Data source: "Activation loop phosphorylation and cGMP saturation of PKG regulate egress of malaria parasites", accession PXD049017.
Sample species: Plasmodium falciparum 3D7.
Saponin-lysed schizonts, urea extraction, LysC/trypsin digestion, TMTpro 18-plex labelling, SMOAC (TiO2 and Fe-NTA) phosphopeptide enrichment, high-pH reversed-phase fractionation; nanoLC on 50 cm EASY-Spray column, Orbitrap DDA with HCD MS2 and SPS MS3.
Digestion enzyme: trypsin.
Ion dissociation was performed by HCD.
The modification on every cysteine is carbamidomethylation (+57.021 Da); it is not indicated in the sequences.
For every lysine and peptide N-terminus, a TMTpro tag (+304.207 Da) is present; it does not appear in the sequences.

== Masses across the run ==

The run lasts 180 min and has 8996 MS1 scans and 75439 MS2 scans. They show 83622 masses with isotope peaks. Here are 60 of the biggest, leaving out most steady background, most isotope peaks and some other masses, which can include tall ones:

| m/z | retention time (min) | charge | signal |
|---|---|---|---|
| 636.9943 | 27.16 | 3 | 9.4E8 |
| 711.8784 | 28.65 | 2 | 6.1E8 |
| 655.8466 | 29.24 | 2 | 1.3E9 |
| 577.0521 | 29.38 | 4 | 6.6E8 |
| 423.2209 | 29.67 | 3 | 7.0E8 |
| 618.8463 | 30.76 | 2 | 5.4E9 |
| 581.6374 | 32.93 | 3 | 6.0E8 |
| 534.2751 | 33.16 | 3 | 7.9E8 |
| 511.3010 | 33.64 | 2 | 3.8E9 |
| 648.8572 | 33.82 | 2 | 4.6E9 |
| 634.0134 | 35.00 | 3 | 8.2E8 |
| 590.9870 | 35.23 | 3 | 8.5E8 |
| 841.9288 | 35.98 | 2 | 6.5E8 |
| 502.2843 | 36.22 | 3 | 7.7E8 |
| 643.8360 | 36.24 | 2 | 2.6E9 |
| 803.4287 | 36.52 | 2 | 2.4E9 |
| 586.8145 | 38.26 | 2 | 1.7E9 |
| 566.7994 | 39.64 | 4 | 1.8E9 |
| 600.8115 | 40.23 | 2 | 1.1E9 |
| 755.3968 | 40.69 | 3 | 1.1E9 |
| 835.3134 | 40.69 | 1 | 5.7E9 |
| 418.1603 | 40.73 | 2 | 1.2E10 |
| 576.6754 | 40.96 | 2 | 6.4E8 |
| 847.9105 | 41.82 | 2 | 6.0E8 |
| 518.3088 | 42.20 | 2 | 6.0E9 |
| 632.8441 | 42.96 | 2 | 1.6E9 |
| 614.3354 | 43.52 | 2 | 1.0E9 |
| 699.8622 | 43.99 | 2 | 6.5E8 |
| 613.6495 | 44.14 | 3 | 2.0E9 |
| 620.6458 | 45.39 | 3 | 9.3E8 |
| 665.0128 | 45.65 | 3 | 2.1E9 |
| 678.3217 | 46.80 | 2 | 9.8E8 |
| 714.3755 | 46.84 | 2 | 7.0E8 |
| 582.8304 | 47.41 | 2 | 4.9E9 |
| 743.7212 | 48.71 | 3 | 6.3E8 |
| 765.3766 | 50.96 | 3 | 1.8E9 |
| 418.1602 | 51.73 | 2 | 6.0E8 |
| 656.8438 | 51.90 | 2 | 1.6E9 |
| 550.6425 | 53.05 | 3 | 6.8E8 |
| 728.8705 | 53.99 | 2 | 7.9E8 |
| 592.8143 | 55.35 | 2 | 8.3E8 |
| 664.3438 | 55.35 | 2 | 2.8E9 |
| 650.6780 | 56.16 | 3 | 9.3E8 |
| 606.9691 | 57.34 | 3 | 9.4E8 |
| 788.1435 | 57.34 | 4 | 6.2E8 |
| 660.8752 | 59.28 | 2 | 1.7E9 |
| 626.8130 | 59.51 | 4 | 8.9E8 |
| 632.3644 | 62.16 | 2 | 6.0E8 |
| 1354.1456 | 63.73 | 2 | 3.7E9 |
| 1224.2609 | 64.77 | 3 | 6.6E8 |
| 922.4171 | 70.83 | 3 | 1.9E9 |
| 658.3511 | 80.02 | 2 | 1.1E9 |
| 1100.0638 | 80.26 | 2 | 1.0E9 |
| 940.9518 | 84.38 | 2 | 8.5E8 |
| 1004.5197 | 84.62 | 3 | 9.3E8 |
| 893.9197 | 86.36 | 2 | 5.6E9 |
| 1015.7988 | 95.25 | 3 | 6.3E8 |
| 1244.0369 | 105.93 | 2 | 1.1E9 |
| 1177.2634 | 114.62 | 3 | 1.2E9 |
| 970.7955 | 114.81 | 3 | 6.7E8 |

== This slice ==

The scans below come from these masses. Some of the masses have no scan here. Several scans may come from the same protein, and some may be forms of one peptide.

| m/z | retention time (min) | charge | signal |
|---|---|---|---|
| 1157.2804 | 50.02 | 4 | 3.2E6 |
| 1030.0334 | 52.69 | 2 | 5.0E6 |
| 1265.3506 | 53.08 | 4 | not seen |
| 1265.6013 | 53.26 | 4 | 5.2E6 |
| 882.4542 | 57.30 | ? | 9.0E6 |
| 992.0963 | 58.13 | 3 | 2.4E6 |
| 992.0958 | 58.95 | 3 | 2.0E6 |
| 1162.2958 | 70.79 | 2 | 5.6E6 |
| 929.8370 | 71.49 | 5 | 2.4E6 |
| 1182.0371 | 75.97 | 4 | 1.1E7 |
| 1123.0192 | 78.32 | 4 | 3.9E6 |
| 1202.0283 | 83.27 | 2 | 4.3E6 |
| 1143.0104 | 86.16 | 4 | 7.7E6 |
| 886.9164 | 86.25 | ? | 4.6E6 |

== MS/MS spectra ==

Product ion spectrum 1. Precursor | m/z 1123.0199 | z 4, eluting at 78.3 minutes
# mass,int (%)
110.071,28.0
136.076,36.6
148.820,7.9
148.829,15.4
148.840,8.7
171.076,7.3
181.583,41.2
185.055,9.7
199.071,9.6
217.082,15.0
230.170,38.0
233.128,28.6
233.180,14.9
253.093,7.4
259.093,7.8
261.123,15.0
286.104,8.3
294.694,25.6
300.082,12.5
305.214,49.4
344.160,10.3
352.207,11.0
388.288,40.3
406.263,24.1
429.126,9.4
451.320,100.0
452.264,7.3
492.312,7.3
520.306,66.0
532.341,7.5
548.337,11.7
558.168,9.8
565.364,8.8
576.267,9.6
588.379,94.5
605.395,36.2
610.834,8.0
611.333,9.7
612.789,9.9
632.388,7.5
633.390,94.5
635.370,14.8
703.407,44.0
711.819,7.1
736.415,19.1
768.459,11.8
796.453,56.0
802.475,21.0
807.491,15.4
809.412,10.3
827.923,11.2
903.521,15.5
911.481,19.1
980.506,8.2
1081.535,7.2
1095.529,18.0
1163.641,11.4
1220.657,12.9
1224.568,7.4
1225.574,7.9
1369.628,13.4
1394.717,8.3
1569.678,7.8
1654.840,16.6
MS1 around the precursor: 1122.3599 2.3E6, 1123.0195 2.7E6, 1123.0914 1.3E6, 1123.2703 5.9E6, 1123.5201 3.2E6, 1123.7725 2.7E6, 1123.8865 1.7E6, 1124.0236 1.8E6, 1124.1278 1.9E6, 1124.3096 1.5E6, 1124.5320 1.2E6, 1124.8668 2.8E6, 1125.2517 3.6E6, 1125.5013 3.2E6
Matched peaks:
451.320: y1 +K
588.379: y2 +H
294.694: y2++
703.407: y3 +D
352.207: y3++
802.475: y4 +V
903.521: y5 +T
452.264: y5++
1163.641: y7 +PY
1220.657: y8 +G
610.834: y8++
1394.717: y10 +SS
1654.840: y12 +PY
827.923: y12++
406.263: b1 +T
520.306: b2 +N
633.390: b3 +I
796.453: b4 +Y
911.481: b5 +D
980.506: b6-H3PO4
1095.529: b7-H3PO4
1224.568: b8-H3PO4
1569.678: b11-H3PO4
492.312: a2
605.395: a3
768.459: a4
199.071: int(ES-H2O)
217.082: int(ES)
233.128: int(PY-CO)
253.093: int(DH)
259.093: int(EE)
261.123: int(PY)
548.337: int(KD)
576.267: int(PYTVD)
635.370: int(SKD)
736.415: int(TSKD)
110.071: imm H
136.076: imm Y
305.214: tag ion
611.333: y8++ iso1
1225.574: b8-H3PO4 iso1
Best match: TNIYDS(+79.97)DEESESSEETSKDPYSSGPYTVDHK
Posterior probability: 95%

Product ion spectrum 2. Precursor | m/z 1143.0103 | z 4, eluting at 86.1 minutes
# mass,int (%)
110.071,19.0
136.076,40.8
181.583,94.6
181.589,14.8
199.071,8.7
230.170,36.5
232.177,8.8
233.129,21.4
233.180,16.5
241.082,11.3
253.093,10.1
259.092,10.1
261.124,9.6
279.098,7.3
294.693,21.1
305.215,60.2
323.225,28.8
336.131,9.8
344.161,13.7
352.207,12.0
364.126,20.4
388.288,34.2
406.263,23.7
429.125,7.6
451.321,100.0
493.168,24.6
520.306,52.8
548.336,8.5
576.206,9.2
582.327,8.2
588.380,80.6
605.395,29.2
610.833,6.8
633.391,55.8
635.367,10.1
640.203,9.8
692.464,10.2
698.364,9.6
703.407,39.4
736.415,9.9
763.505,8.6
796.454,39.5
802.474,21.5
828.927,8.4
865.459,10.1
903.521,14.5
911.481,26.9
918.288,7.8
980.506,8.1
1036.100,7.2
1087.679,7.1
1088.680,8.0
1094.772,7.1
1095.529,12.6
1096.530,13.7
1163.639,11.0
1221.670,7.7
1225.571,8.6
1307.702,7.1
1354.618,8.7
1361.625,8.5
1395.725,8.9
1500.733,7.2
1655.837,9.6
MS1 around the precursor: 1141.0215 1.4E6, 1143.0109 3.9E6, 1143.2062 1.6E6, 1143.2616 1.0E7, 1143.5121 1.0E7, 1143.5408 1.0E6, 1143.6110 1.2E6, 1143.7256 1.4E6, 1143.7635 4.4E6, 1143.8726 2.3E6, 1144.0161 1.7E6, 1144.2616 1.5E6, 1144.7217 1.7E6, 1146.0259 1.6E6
Matched peaks:
451.321: y1 +K
588.380: y2 +H
294.693: y2++
703.407: y3 +D
352.207: y3++
802.474: y4 +V
903.521: y5 +T
1163.639: y7 +PY
582.327: y7++
610.833: y8++ +G
1307.702: y9 +S
406.263: b1 +T
520.306: b2 +N
633.391: b3 +I
796.454: b4 +Y
911.481: b5 +D
980.506: b6-H3PO4
1095.529: b7-H3PO4
605.395: a3
233.129: int(PY-CO)
241.082: int(EE-H2O)
253.093: int(DH)
259.092: int(EE)
261.124: int(PY)
279.098: int(YD)
548.336: int(KD)
635.367: int(SKD)
736.415: int(TSKD)
110.071: imm H
136.076: imm Y
305.215: tag ion
1096.530: b7-H3PO4 iso1
Best match: TNIYDS(+79.97)DEES(+79.97)ESSEETSKDPYSSGPYTVDHK
Posterior probability: 15%
Alternatives: TNIYDS(+79.97)DEESES(+79.97)SEETSKDPYSSGPYTVDHK, 10%; TNIYDS(+79.97)DEESESS(+79.97)EETSKDPYSSGPYTVDHK, 10%; TNIYDS(+79.97)DEESESSEETSKDPYS(+79.97)SGPYTVDHK, 10%
Too few site-determining ions to place the modification firmly.

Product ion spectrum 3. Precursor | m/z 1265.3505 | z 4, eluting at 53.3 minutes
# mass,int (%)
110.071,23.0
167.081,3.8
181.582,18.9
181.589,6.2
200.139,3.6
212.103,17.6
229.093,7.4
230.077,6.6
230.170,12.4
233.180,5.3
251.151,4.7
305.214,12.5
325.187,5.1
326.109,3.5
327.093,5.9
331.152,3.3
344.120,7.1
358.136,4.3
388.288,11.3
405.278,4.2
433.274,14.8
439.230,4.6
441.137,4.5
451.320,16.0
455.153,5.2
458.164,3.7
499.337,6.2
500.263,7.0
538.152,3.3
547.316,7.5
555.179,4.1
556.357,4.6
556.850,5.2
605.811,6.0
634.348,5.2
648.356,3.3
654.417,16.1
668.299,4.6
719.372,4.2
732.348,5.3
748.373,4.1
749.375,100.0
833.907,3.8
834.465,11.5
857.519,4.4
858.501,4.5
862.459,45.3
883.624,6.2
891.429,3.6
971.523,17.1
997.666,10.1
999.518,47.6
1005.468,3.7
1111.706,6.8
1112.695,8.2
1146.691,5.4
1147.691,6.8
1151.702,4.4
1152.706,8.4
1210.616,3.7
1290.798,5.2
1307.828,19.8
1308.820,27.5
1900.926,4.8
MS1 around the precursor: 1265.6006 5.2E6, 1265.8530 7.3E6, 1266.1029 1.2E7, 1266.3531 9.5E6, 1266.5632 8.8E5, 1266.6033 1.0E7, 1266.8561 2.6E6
Matched peaks:
451.320: y1 +K
883.624: y2 +K
997.666: y3 +N
499.337: y3++
1111.706: y4 +N
556.357: y4++
1307.828: y6 +PV
654.417: y6++
433.274: b1 +Q
547.316: b2 +N
634.348: b3 +S
749.375: b4 +D
862.459: b5 +I
999.518: b6 +H
500.263: b6++
1210.616: b8 +PN
605.811: b8++
719.372: b10++ +IN
833.907: b12++ +ND
1005.468: b15++ +NND
1290.798: y6-NH3
732.348: b4-NH3
405.278: a1
834.465: a5
971.523: a6
212.103: int(PN)
229.093: int(NN)
230.077: int(ND)
251.151: int(IH)
325.187: int(PNI)
344.120: int(NND)
358.136: int(NNE)
439.230: int(PNIN)
458.164: int(NNDN)
668.299: int(PNINND)
857.519: int(PVNNK)
110.071: imm H
305.214: tag ion
1308.820: y6 iso1
Best match: QNSDIHPNINNDNNDNNENNDNNENNDNNIPVNNKK
Posterior probability: 90%

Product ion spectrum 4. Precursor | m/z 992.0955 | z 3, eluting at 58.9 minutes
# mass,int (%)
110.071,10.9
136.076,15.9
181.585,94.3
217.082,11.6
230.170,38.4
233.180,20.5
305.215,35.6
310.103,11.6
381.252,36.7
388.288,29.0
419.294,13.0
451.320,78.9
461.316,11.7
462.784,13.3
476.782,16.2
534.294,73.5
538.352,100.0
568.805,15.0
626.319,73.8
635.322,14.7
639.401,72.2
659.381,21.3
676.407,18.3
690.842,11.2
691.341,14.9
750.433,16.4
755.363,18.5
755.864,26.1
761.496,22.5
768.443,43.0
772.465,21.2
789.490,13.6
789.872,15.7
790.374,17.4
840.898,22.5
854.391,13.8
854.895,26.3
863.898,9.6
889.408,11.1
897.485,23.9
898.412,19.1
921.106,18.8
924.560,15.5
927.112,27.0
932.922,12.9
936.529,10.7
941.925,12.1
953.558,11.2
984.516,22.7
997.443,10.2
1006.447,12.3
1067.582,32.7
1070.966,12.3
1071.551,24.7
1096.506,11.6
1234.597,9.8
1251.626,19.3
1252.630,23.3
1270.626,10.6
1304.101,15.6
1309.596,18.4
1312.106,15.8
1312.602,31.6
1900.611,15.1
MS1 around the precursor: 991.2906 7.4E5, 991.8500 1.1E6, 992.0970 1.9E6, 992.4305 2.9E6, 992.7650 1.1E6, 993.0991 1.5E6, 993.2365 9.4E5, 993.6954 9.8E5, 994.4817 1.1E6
Matched peaks:
451.320: y1 +K
538.352: y2 +S
639.401: y3 +T
768.443: y4 +E
897.485: y5 +E
984.516: y6 +S
1071.551: y7 +S
461.316: b1 +R
676.407: b3 +TN
789.490: b4 +I
476.782: b5++ +Y
1067.582: b6 +D
534.294: b6++
750.433: y4-H2O
659.381: b3-NH3
772.465: b4-NH3
568.805: b7-H3PO4++
1251.626: b8-H3PO4
626.319: b8-H3PO4++
690.842: b9-H3PO4++
755.363: b10-H3PO4++
761.496: a4
217.082: int(ES)
136.076: imm Y
305.215: tag ion
691.341: b9-H3PO4++ iso1
755.864: b10-H3PO4++ iso1
1252.630: b8-H3PO4 iso1
Best match: RTNIYDS(+79.97)DEES(+79.97)ESSEETSK
Posterior probability: 90%
Alternatives: RTNIYDS(+79.97)DEESES(+79.97)SEETSK, 5%
Too few site-determining ions to place the modification firmly.

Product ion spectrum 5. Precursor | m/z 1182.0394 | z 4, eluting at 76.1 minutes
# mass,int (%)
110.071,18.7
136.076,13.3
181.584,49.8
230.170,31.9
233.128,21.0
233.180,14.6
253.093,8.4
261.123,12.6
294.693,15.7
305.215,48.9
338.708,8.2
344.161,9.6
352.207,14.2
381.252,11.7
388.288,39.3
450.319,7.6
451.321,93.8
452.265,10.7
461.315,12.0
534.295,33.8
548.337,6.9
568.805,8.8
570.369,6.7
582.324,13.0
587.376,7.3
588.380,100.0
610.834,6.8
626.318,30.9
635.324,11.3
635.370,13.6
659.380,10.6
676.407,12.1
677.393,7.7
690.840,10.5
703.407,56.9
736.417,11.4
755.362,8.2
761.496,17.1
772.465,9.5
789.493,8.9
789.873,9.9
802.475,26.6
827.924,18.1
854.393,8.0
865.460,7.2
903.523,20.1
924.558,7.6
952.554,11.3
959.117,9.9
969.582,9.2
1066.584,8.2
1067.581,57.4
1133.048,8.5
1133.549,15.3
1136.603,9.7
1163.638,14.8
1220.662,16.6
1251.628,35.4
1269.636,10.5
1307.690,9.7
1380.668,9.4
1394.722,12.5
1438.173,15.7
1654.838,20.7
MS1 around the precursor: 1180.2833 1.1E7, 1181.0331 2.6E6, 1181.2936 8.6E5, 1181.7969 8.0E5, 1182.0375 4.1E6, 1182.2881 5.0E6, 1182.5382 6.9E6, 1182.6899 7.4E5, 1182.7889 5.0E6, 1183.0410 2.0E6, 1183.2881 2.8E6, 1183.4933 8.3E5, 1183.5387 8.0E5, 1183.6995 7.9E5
Matched peaks:
451.321: y1 +K
588.380: y2 +H
294.693: y2++
703.407: y3 +D
352.207: y3++
802.475: y4 +V
903.523: y5 +T
452.265: y5++
1066.584: y6 +Y
1163.638: y7 +P
582.324: y7++
1220.662: y8 +G
610.834: y8++
1307.690: y9 +S
1394.722: y10 +S
1654.838: y12 +PY
827.924: y12++
461.315: b1 +R
676.407: b3 +TN
338.708: b3++
789.493: b4 +I
952.554: b5 +Y
1067.581: b6 +D
534.295: b6++
570.369: y2-H2O
659.380: b3-NH3
772.465: b4-NH3
1136.603: b7-H3PO4
568.805: b7-H3PO4++
1251.628: b8-H3PO4
626.318: b8-H3PO4++
1380.668: b9-H3PO4
690.840: b9-H3PO4++
755.362: b10-H3PO4++
761.496: a4
924.558: a5
233.128: int(PY-CO)
253.093: int(DH)
261.123: int(PY)
548.337: int(KD)
110.071: imm H
136.076: imm Y
305.215: tag ion
Best match: RTNIYDS(+79.97)DEESESSEETS(+79.97)KDPYSSGPYTVDHK
Posterior probability: 25%
Alternatives: RTNIYDS(+79.97)DEESESS(+79.97)EETSKDPYSSGPYTVDHK, 25%; RTNIYDS(+79.97)DEESES(+79.97)SEETSKDPYSSGPYTVDHK, 20%; RTNIYDS(+79.97)DEES(+79.97)ESSEETSKDPYSSGPYTVDHK, 20%
Too few site-determining ions to place the modification firmly.

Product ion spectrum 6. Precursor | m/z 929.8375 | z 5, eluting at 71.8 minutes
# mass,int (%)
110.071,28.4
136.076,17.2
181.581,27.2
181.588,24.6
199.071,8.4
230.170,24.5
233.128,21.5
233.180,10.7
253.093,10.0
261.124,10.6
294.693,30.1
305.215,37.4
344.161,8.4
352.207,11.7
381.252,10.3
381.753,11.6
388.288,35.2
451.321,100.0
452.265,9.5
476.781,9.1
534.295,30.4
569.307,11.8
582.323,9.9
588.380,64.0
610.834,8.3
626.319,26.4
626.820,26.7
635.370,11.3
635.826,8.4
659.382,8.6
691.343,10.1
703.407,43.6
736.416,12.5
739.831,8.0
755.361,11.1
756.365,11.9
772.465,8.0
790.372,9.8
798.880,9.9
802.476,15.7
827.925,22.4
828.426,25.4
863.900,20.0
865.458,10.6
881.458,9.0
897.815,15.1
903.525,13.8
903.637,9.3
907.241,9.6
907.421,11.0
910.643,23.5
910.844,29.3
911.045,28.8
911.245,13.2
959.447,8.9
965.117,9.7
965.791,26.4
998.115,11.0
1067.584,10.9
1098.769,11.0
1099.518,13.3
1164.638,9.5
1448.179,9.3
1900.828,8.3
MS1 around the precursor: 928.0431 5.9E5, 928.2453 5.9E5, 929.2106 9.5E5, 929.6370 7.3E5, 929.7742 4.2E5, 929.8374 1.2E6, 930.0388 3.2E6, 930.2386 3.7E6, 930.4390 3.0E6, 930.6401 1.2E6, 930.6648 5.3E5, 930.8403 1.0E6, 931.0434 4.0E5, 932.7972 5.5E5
Compared with scan 1, the neutral mass is about 156.10 Da heavier. The peaks in common include that scan's y2++, y3, y3++, y4, y5, y5++, y8++ and y12++. Shifted by that mass: scan 1's b5 to 1067.584 (b6 here).
Matched peaks:
451.321: y1 +K
588.380: y2 +H
294.693: y2++
703.407: y3 +D
352.207: y3++
802.476: y4 +V
903.525: y5 +T
452.265: y5++
582.323: y7++ +PY
610.834: y8++ +G
827.925: y12++
1099.518: y24+++
476.781: b5++
1067.584: b6 +D
534.295: b6++
739.831: b9++ +S(+79.97)DE
959.447: b19+++
659.382: b3-NH3
772.465: b4-NH3
626.319: b8-H3PO4++
755.361: b10-H3PO4++
798.880: b11-H3PO4++
233.128: int(PY-CO)
253.093: int(DH)
261.124: int(PY)
635.370: int(SKD)
736.416: int(TSKD)
110.071: imm H
136.076: imm Y
305.215: tag ion
626.820: b8-H3PO4++ iso1
828.426: y12++ iso1
Best match: RTNIYDS(+79.97)DEESESSEETSKDPYSSGPYTVDHK
Posterior probability: 90%

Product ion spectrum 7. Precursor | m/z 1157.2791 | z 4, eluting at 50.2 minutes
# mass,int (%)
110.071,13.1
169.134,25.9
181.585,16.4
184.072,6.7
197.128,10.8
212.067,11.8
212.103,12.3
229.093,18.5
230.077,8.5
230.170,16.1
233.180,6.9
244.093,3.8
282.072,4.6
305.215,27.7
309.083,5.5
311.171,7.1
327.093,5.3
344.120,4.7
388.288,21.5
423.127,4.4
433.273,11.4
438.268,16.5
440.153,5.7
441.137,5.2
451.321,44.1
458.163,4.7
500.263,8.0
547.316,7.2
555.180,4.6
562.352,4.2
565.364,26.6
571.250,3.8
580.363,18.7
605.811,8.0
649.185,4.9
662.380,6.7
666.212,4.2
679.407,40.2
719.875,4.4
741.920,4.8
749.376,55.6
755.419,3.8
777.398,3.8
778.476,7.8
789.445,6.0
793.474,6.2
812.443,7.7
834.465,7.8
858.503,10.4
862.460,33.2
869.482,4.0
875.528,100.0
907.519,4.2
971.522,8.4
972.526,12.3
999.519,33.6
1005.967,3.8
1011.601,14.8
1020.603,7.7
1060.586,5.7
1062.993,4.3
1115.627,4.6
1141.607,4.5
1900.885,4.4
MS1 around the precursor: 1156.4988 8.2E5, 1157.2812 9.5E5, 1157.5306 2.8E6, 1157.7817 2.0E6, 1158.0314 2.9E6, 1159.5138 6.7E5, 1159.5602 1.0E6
Relative to scan 3, this peptide measures about 432.29 Da lighter. The peaks in common include that scan's b1, b2, b4, b5, b6, b6++, b8++ and y1. Shifted by that mass, divided by the ion's charge: scan 3's y4 to 679.407 (y3 here), y6 to 875.528 (y5 here), y6++ to 438.268 (y5++ here).
Matched peaks:
451.321: y1 +K
565.364: y2 +N
679.407: y3 +N
778.476: y4 +V
875.528: y5 +P
438.268: y5++
433.273: b1 +Q
547.316: b2 +N
749.376: b4 +SD
862.460: b5 +I
999.519: b6 +H
500.263: b6++
605.811: b8++ +PN
662.380: y3-NH3
858.503: y5-NH3
834.465: a5
971.522: a6
169.134: int(PV-CO)
197.128: int(PV)
212.103: int(PN)
229.093: int(NN)
230.077: int(ND)
244.093: int(NE)
311.171: int(PVN)
344.120: int(NND)
458.163: int(NNDN)
110.071: imm H
305.215: tag ion
Best match: QNSDIHPNINNDNNDNNENNDNNENNDNNIPVNNK
Posterior probability: 90%

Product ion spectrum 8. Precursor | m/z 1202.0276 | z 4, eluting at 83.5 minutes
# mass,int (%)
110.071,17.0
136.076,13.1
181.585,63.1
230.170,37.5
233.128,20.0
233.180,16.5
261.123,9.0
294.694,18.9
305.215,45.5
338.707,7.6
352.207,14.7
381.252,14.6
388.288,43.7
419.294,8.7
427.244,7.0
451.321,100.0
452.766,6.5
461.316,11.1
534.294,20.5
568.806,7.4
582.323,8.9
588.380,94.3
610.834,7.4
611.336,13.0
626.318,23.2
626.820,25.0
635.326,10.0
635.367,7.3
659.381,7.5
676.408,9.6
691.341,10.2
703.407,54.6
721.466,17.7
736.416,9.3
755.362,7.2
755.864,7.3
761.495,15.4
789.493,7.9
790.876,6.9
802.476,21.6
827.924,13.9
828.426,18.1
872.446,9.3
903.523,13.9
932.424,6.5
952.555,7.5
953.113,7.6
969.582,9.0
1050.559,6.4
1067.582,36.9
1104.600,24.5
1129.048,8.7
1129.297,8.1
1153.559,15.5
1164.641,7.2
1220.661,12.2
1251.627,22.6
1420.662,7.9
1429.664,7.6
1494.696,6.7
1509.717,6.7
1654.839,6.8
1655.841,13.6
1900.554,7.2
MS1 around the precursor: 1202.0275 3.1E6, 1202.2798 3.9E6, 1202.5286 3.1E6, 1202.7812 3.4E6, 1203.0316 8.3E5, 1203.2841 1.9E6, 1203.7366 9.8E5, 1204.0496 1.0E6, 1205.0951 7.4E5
Matched peaks:
451.321: y1 +K
588.380: y2 +H
294.694: y2++
703.407: y3 +D
352.207: y3++
802.476: y4 +V
903.523: y5 +T
582.323: y7++ +PY
1220.661: y8 +G
610.834: y8++
1654.839: y12
827.924: y12++
461.316: b1 +R
676.408: b3 +TN
338.707: b3++
789.493: b4 +I
952.555: b5 +Y
1067.582: b6 +D
534.294: b6++
659.381: b3-NH3
1050.559: b6-NH3
568.806: b7-H3PO4++
1251.627: b8-H3PO4
626.318: b8-H3PO4++
1509.717: b10-H3PO4
755.362: b10-H3PO4++
761.495: a4
233.128: int(PY-CO)
261.123: int(PY)
635.367: int(SKD)
736.416: int(TSKD)
110.071: imm H
136.076: imm Y
305.215: tag ion
626.820: b8-H3PO4++ iso1
755.864: b10-H3PO4++ iso1
828.426: y12++ iso1
Best match: RTNIYDS(+79.97)DEESES(+79.97)S(+79.97)EETSKDPYSSGPYTVDHK
Posterior probability: 40%
Alternatives: RTNIYDS(+79.97)DEES(+79.97)ESS(+79.97)EETSKDPYSSGPYTVDHK, 30%; RTNIYDS(+79.97)DEES(+79.97)ES(+79.97)SEETSKDPYSSGPYTVDHK, 30%
Too few site-determining ions to place the modification firmly.

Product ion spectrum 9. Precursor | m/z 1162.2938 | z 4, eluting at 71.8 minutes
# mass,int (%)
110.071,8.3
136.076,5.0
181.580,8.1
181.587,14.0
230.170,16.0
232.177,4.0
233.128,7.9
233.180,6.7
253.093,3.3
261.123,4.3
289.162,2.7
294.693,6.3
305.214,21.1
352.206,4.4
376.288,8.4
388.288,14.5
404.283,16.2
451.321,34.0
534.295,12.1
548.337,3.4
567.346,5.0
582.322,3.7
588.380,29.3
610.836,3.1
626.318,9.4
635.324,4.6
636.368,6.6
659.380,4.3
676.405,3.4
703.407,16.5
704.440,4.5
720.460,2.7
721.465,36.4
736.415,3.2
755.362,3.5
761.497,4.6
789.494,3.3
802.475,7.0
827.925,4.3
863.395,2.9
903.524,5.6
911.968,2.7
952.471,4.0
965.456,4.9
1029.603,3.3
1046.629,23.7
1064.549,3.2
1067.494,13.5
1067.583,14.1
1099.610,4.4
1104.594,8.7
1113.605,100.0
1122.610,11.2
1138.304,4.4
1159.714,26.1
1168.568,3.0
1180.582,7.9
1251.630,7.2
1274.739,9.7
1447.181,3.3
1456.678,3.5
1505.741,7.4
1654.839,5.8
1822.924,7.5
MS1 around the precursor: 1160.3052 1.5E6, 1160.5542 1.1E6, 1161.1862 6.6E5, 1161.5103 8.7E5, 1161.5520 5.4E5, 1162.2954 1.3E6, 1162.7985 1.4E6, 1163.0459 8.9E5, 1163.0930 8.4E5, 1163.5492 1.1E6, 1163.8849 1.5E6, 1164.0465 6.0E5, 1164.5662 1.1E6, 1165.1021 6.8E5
Matched peaks:
451.321: y1 +K
588.380: y2 +H
294.693: y2++
703.407: y3 +D
352.206: y3++
802.475: y4 +V
903.524: y5 +T
582.322: y7++ +PY
610.836: y8++ +G
1654.839: y12
827.925: y12++
676.405: b3 +RTN
789.494: b4 +I
1067.583: b6 +YD
534.295: b6++
659.380: b3-NH3
1251.630: b8-H3PO4
626.318: b8-H3PO4++
755.362: b10-H3PO4++
863.395: b12-H3PO4++
1447.181: b20-H3PO4++
761.497: a4
736.415: int(TSKD)
110.071: imm H
136.076: imm Y
305.214: tag ion
Best match: RTNIYDS(+79.97)DEESESSEETSKDPYSSGPYTVDHK isolated at M+1
Posterior probability: 75%
Alternatives: RTNIYDSDEES(+79.97)ESSEETSKDPYSSGPYTVDHK isolated at M+1, 5%
Too few site-determining ions to place the modification firmly.

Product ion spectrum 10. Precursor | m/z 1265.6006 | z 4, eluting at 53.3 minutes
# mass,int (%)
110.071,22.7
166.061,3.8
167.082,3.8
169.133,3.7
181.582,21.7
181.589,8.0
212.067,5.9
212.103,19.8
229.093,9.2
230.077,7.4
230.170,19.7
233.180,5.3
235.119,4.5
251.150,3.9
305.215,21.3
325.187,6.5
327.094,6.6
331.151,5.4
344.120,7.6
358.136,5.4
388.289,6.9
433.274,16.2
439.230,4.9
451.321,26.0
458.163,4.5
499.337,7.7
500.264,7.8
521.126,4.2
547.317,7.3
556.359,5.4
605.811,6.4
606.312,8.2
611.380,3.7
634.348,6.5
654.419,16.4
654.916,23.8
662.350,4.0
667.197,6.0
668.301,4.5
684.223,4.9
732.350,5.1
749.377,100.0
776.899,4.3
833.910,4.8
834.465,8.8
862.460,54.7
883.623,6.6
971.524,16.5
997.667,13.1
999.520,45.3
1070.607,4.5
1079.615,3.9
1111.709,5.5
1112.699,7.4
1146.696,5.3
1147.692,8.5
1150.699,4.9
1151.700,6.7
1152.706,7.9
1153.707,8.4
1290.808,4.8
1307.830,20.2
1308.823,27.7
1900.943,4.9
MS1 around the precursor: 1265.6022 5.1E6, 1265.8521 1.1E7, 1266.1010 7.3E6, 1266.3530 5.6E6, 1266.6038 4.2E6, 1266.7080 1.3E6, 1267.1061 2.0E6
Matched peaks:
451.321: y1 +K
883.623: y2 +K
997.667: y3 +N
499.337: y3++
1111.709: y4 +N
556.359: y4++
1307.830: y6 +PV
654.419: y6++
433.274: b1 +Q
547.317: b2 +N
634.348: b3 +S
749.377: b4 +D
862.460: b5 +I
999.520: b6 +H
500.264: b6++
605.811: b8++ +PN
662.350: b9++ +I
833.910: b12++ +NND
1290.808: y6-NH3
732.350: b4-NH3
834.465: a5
971.524: a6
212.103: int(PN)
229.093: int(NN)
230.077: int(ND)
235.119: int(HP)
251.150: int(IH)
325.187: int(PNI)
344.120: int(NND)
358.136: int(NNE)
439.230: int(PNIN)
458.163: int(NNDN)
668.301: int(PNINND)
110.071: imm H
305.215: tag ion
606.312: b8++ iso1
654.916: y6++ iso1
1308.823: y6 iso1
Best match: QNSDIHPNINNDNN(+0.98)DNNENNDNNENNDNNIPVNNKK
Posterior probability: 5%
Alternatives: QNSDIHPNINNDNNDN(+0.98)NENNDNNENNDNNIPVNNKK, 5%; QNSDIHPNINNDNNDNNEN(+0.98)NDNNENNDNNIPVNNKK, 5%; QNSDIHPNINNDNNDNNENN(+0.98)DNNENNDNNIPVNNKK, 5%
Too few site-determining ions to place the modification firmly.

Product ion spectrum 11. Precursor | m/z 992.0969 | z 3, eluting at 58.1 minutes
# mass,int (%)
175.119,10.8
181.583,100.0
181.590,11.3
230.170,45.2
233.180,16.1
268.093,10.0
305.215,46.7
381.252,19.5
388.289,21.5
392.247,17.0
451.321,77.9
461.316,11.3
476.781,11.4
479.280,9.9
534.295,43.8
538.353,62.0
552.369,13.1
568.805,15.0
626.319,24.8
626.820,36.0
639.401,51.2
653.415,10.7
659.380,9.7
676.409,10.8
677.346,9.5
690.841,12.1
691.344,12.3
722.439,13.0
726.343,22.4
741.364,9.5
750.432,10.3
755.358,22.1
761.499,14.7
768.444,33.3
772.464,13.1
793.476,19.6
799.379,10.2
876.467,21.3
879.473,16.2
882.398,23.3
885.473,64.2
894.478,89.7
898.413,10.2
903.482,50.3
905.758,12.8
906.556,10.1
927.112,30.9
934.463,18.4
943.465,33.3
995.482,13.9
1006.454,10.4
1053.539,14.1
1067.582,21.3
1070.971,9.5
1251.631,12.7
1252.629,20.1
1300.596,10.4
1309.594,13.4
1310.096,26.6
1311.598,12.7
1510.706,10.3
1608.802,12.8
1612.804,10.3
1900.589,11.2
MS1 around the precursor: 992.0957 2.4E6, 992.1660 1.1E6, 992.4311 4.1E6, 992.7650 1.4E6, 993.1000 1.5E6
Same precursor as scan 4. A modification may sit on another residue here, which would move the fragments between the two sites. Recurring here: scan 4's b3, b5++, b6, b6++, y1, y2, y3 and y4.
Matched peaks:
451.321: y1 +K
538.353: y2 +S
639.401: y3 +T
768.444: y4 +E
461.316: b1 +R
676.409: b3 +TN
476.781: b5++ +IY
1067.582: b6 +D
534.295: b6++
750.432: y4-H2O
879.473: y5-H2O
1053.539: y7-H3PO4
659.380: b3-NH3
772.464: b4-NH3
568.805: b7-H3PO4++
1251.631: b8-H3PO4
626.319: b8-H3PO4++
690.841: b9-H3PO4++
755.358: b10-H3PO4++
305.215: tag ion
626.820: b8-H3PO4++ iso1
691.344: b9-H3PO4++ iso1
Best match: RTNIYDS(+79.97)DEESESS(+79.97)EETSK
Posterior probability: 55%
Alternatives: RTNIYDS(+79.97)DEESES(+79.97)SEETSK, 40%
Too few site-determining ions to place the modification firmly.

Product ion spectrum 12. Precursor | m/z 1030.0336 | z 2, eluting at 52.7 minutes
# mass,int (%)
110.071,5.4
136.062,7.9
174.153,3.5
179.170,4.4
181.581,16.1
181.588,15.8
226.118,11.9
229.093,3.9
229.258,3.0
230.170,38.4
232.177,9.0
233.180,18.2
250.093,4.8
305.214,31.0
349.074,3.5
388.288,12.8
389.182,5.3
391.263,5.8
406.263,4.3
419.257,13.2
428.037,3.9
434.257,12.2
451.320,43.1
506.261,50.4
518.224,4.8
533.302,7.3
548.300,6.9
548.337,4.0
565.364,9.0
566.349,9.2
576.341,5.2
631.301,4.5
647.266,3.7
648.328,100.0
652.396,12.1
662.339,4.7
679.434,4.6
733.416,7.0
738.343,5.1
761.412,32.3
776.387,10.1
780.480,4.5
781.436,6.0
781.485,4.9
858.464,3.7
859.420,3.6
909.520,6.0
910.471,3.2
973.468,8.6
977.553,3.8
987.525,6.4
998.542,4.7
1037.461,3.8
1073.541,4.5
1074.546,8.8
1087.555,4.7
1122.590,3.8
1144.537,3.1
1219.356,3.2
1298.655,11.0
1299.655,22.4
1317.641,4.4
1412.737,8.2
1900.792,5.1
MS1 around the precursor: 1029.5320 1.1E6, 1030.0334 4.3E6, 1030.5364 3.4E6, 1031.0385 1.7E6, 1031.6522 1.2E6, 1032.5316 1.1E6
Matched peaks:
451.320: y1 +K
565.364: y2 +N
652.396: y3 +S
781.436: y4 +E
1073.541: y6 +YE
1298.655: y8 +PQ
419.257: b1 +N
533.302: b2 +N
648.328: b3 +D
761.412: b4 +L
858.464: b5 +P
548.337: y2-NH3
631.301: b3-NH3
391.263: a1
733.416: a4
389.182: int(PQY)
518.224: int(PQYE)
647.266: int(PQYEE)
305.214: tag ion
Best match: NNDLPQYEESNK
Posterior probability: 99%

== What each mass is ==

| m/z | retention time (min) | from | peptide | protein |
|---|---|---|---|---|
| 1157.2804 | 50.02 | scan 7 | QNSDIHPNINNDNNDNNENNDNNENNDNNIPVNNK | MSP7-like protein (Q8IDY3) |
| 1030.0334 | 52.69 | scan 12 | NNDLPQYEESNK | MSP7-like protein (Q8IDY3) |
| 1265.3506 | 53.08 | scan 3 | QNSDIHPNINNDNNDNNENNDNNENNDNNIPVNNKK | MSP7-like protein (Q8IDY3) |
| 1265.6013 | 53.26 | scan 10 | QNSDIHPNINNDNN(+0.98)DNNENNDNNENNDNNIPVNNKK (only a guess) | MSP7-like protein (Q8IDY3), if the peptide is right |
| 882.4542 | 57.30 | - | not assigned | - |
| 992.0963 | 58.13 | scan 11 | RTNIYDS(+79.97)DEESESS(+79.97)EETSK (site uncertain) | MSP7-like protein (Q8IDY3) |
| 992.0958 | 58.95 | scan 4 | RTNIYDS(+79.97)DEES(+79.97)ESSEETSK (site uncertain) | MSP7-like protein (Q8IDY3) |
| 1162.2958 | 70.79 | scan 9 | RTNIYDS(+79.97)DEESESSEETSKDPYSSGPYTVDHK isolated at M+1 (site uncertain) | MSP7-like protein (Q8IDY3) |
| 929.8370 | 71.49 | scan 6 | RTNIYDS(+79.97)DEESESSEETSKDPYSSGPYTVDHK | MSP7-like protein (Q8IDY3) |
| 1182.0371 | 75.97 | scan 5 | RTNIYDS(+79.97)DEESESSEETS(+79.97)KDPYSSGPYTVDHK (site uncertain) | MSP7-like protein (Q8IDY3) |
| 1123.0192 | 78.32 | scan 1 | TNIYDS(+79.97)DEESESSEETSKDPYSSGPYTVDHK | MSP7-like protein (Q8IDY3) |
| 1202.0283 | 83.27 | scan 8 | RTNIYDS(+79.97)DEESES(+79.97)S(+79.97)EETSKDPYSSGPYTVDHK (site uncertain) | MSP7-like protein (Q8IDY3) |
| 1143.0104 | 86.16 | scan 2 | TNIYDS(+79.97)DEES(+79.97)ESSEETSKDPYSSGPYTVDHK (only a guess) | MSP7-like protein (Q8IDY3), if the peptide is right |
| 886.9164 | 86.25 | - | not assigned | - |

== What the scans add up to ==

- Scans 1, 3, 4, 5, 6, 7, 8, 9, 11 and 12: 6 peptides of MSP7-like protein (PF3D7_1334500, Q8IDY3). These scans cover residues 297-328, 337-372 and 445-456 of its 593 residues. Scans 2 and 10 may belong here too.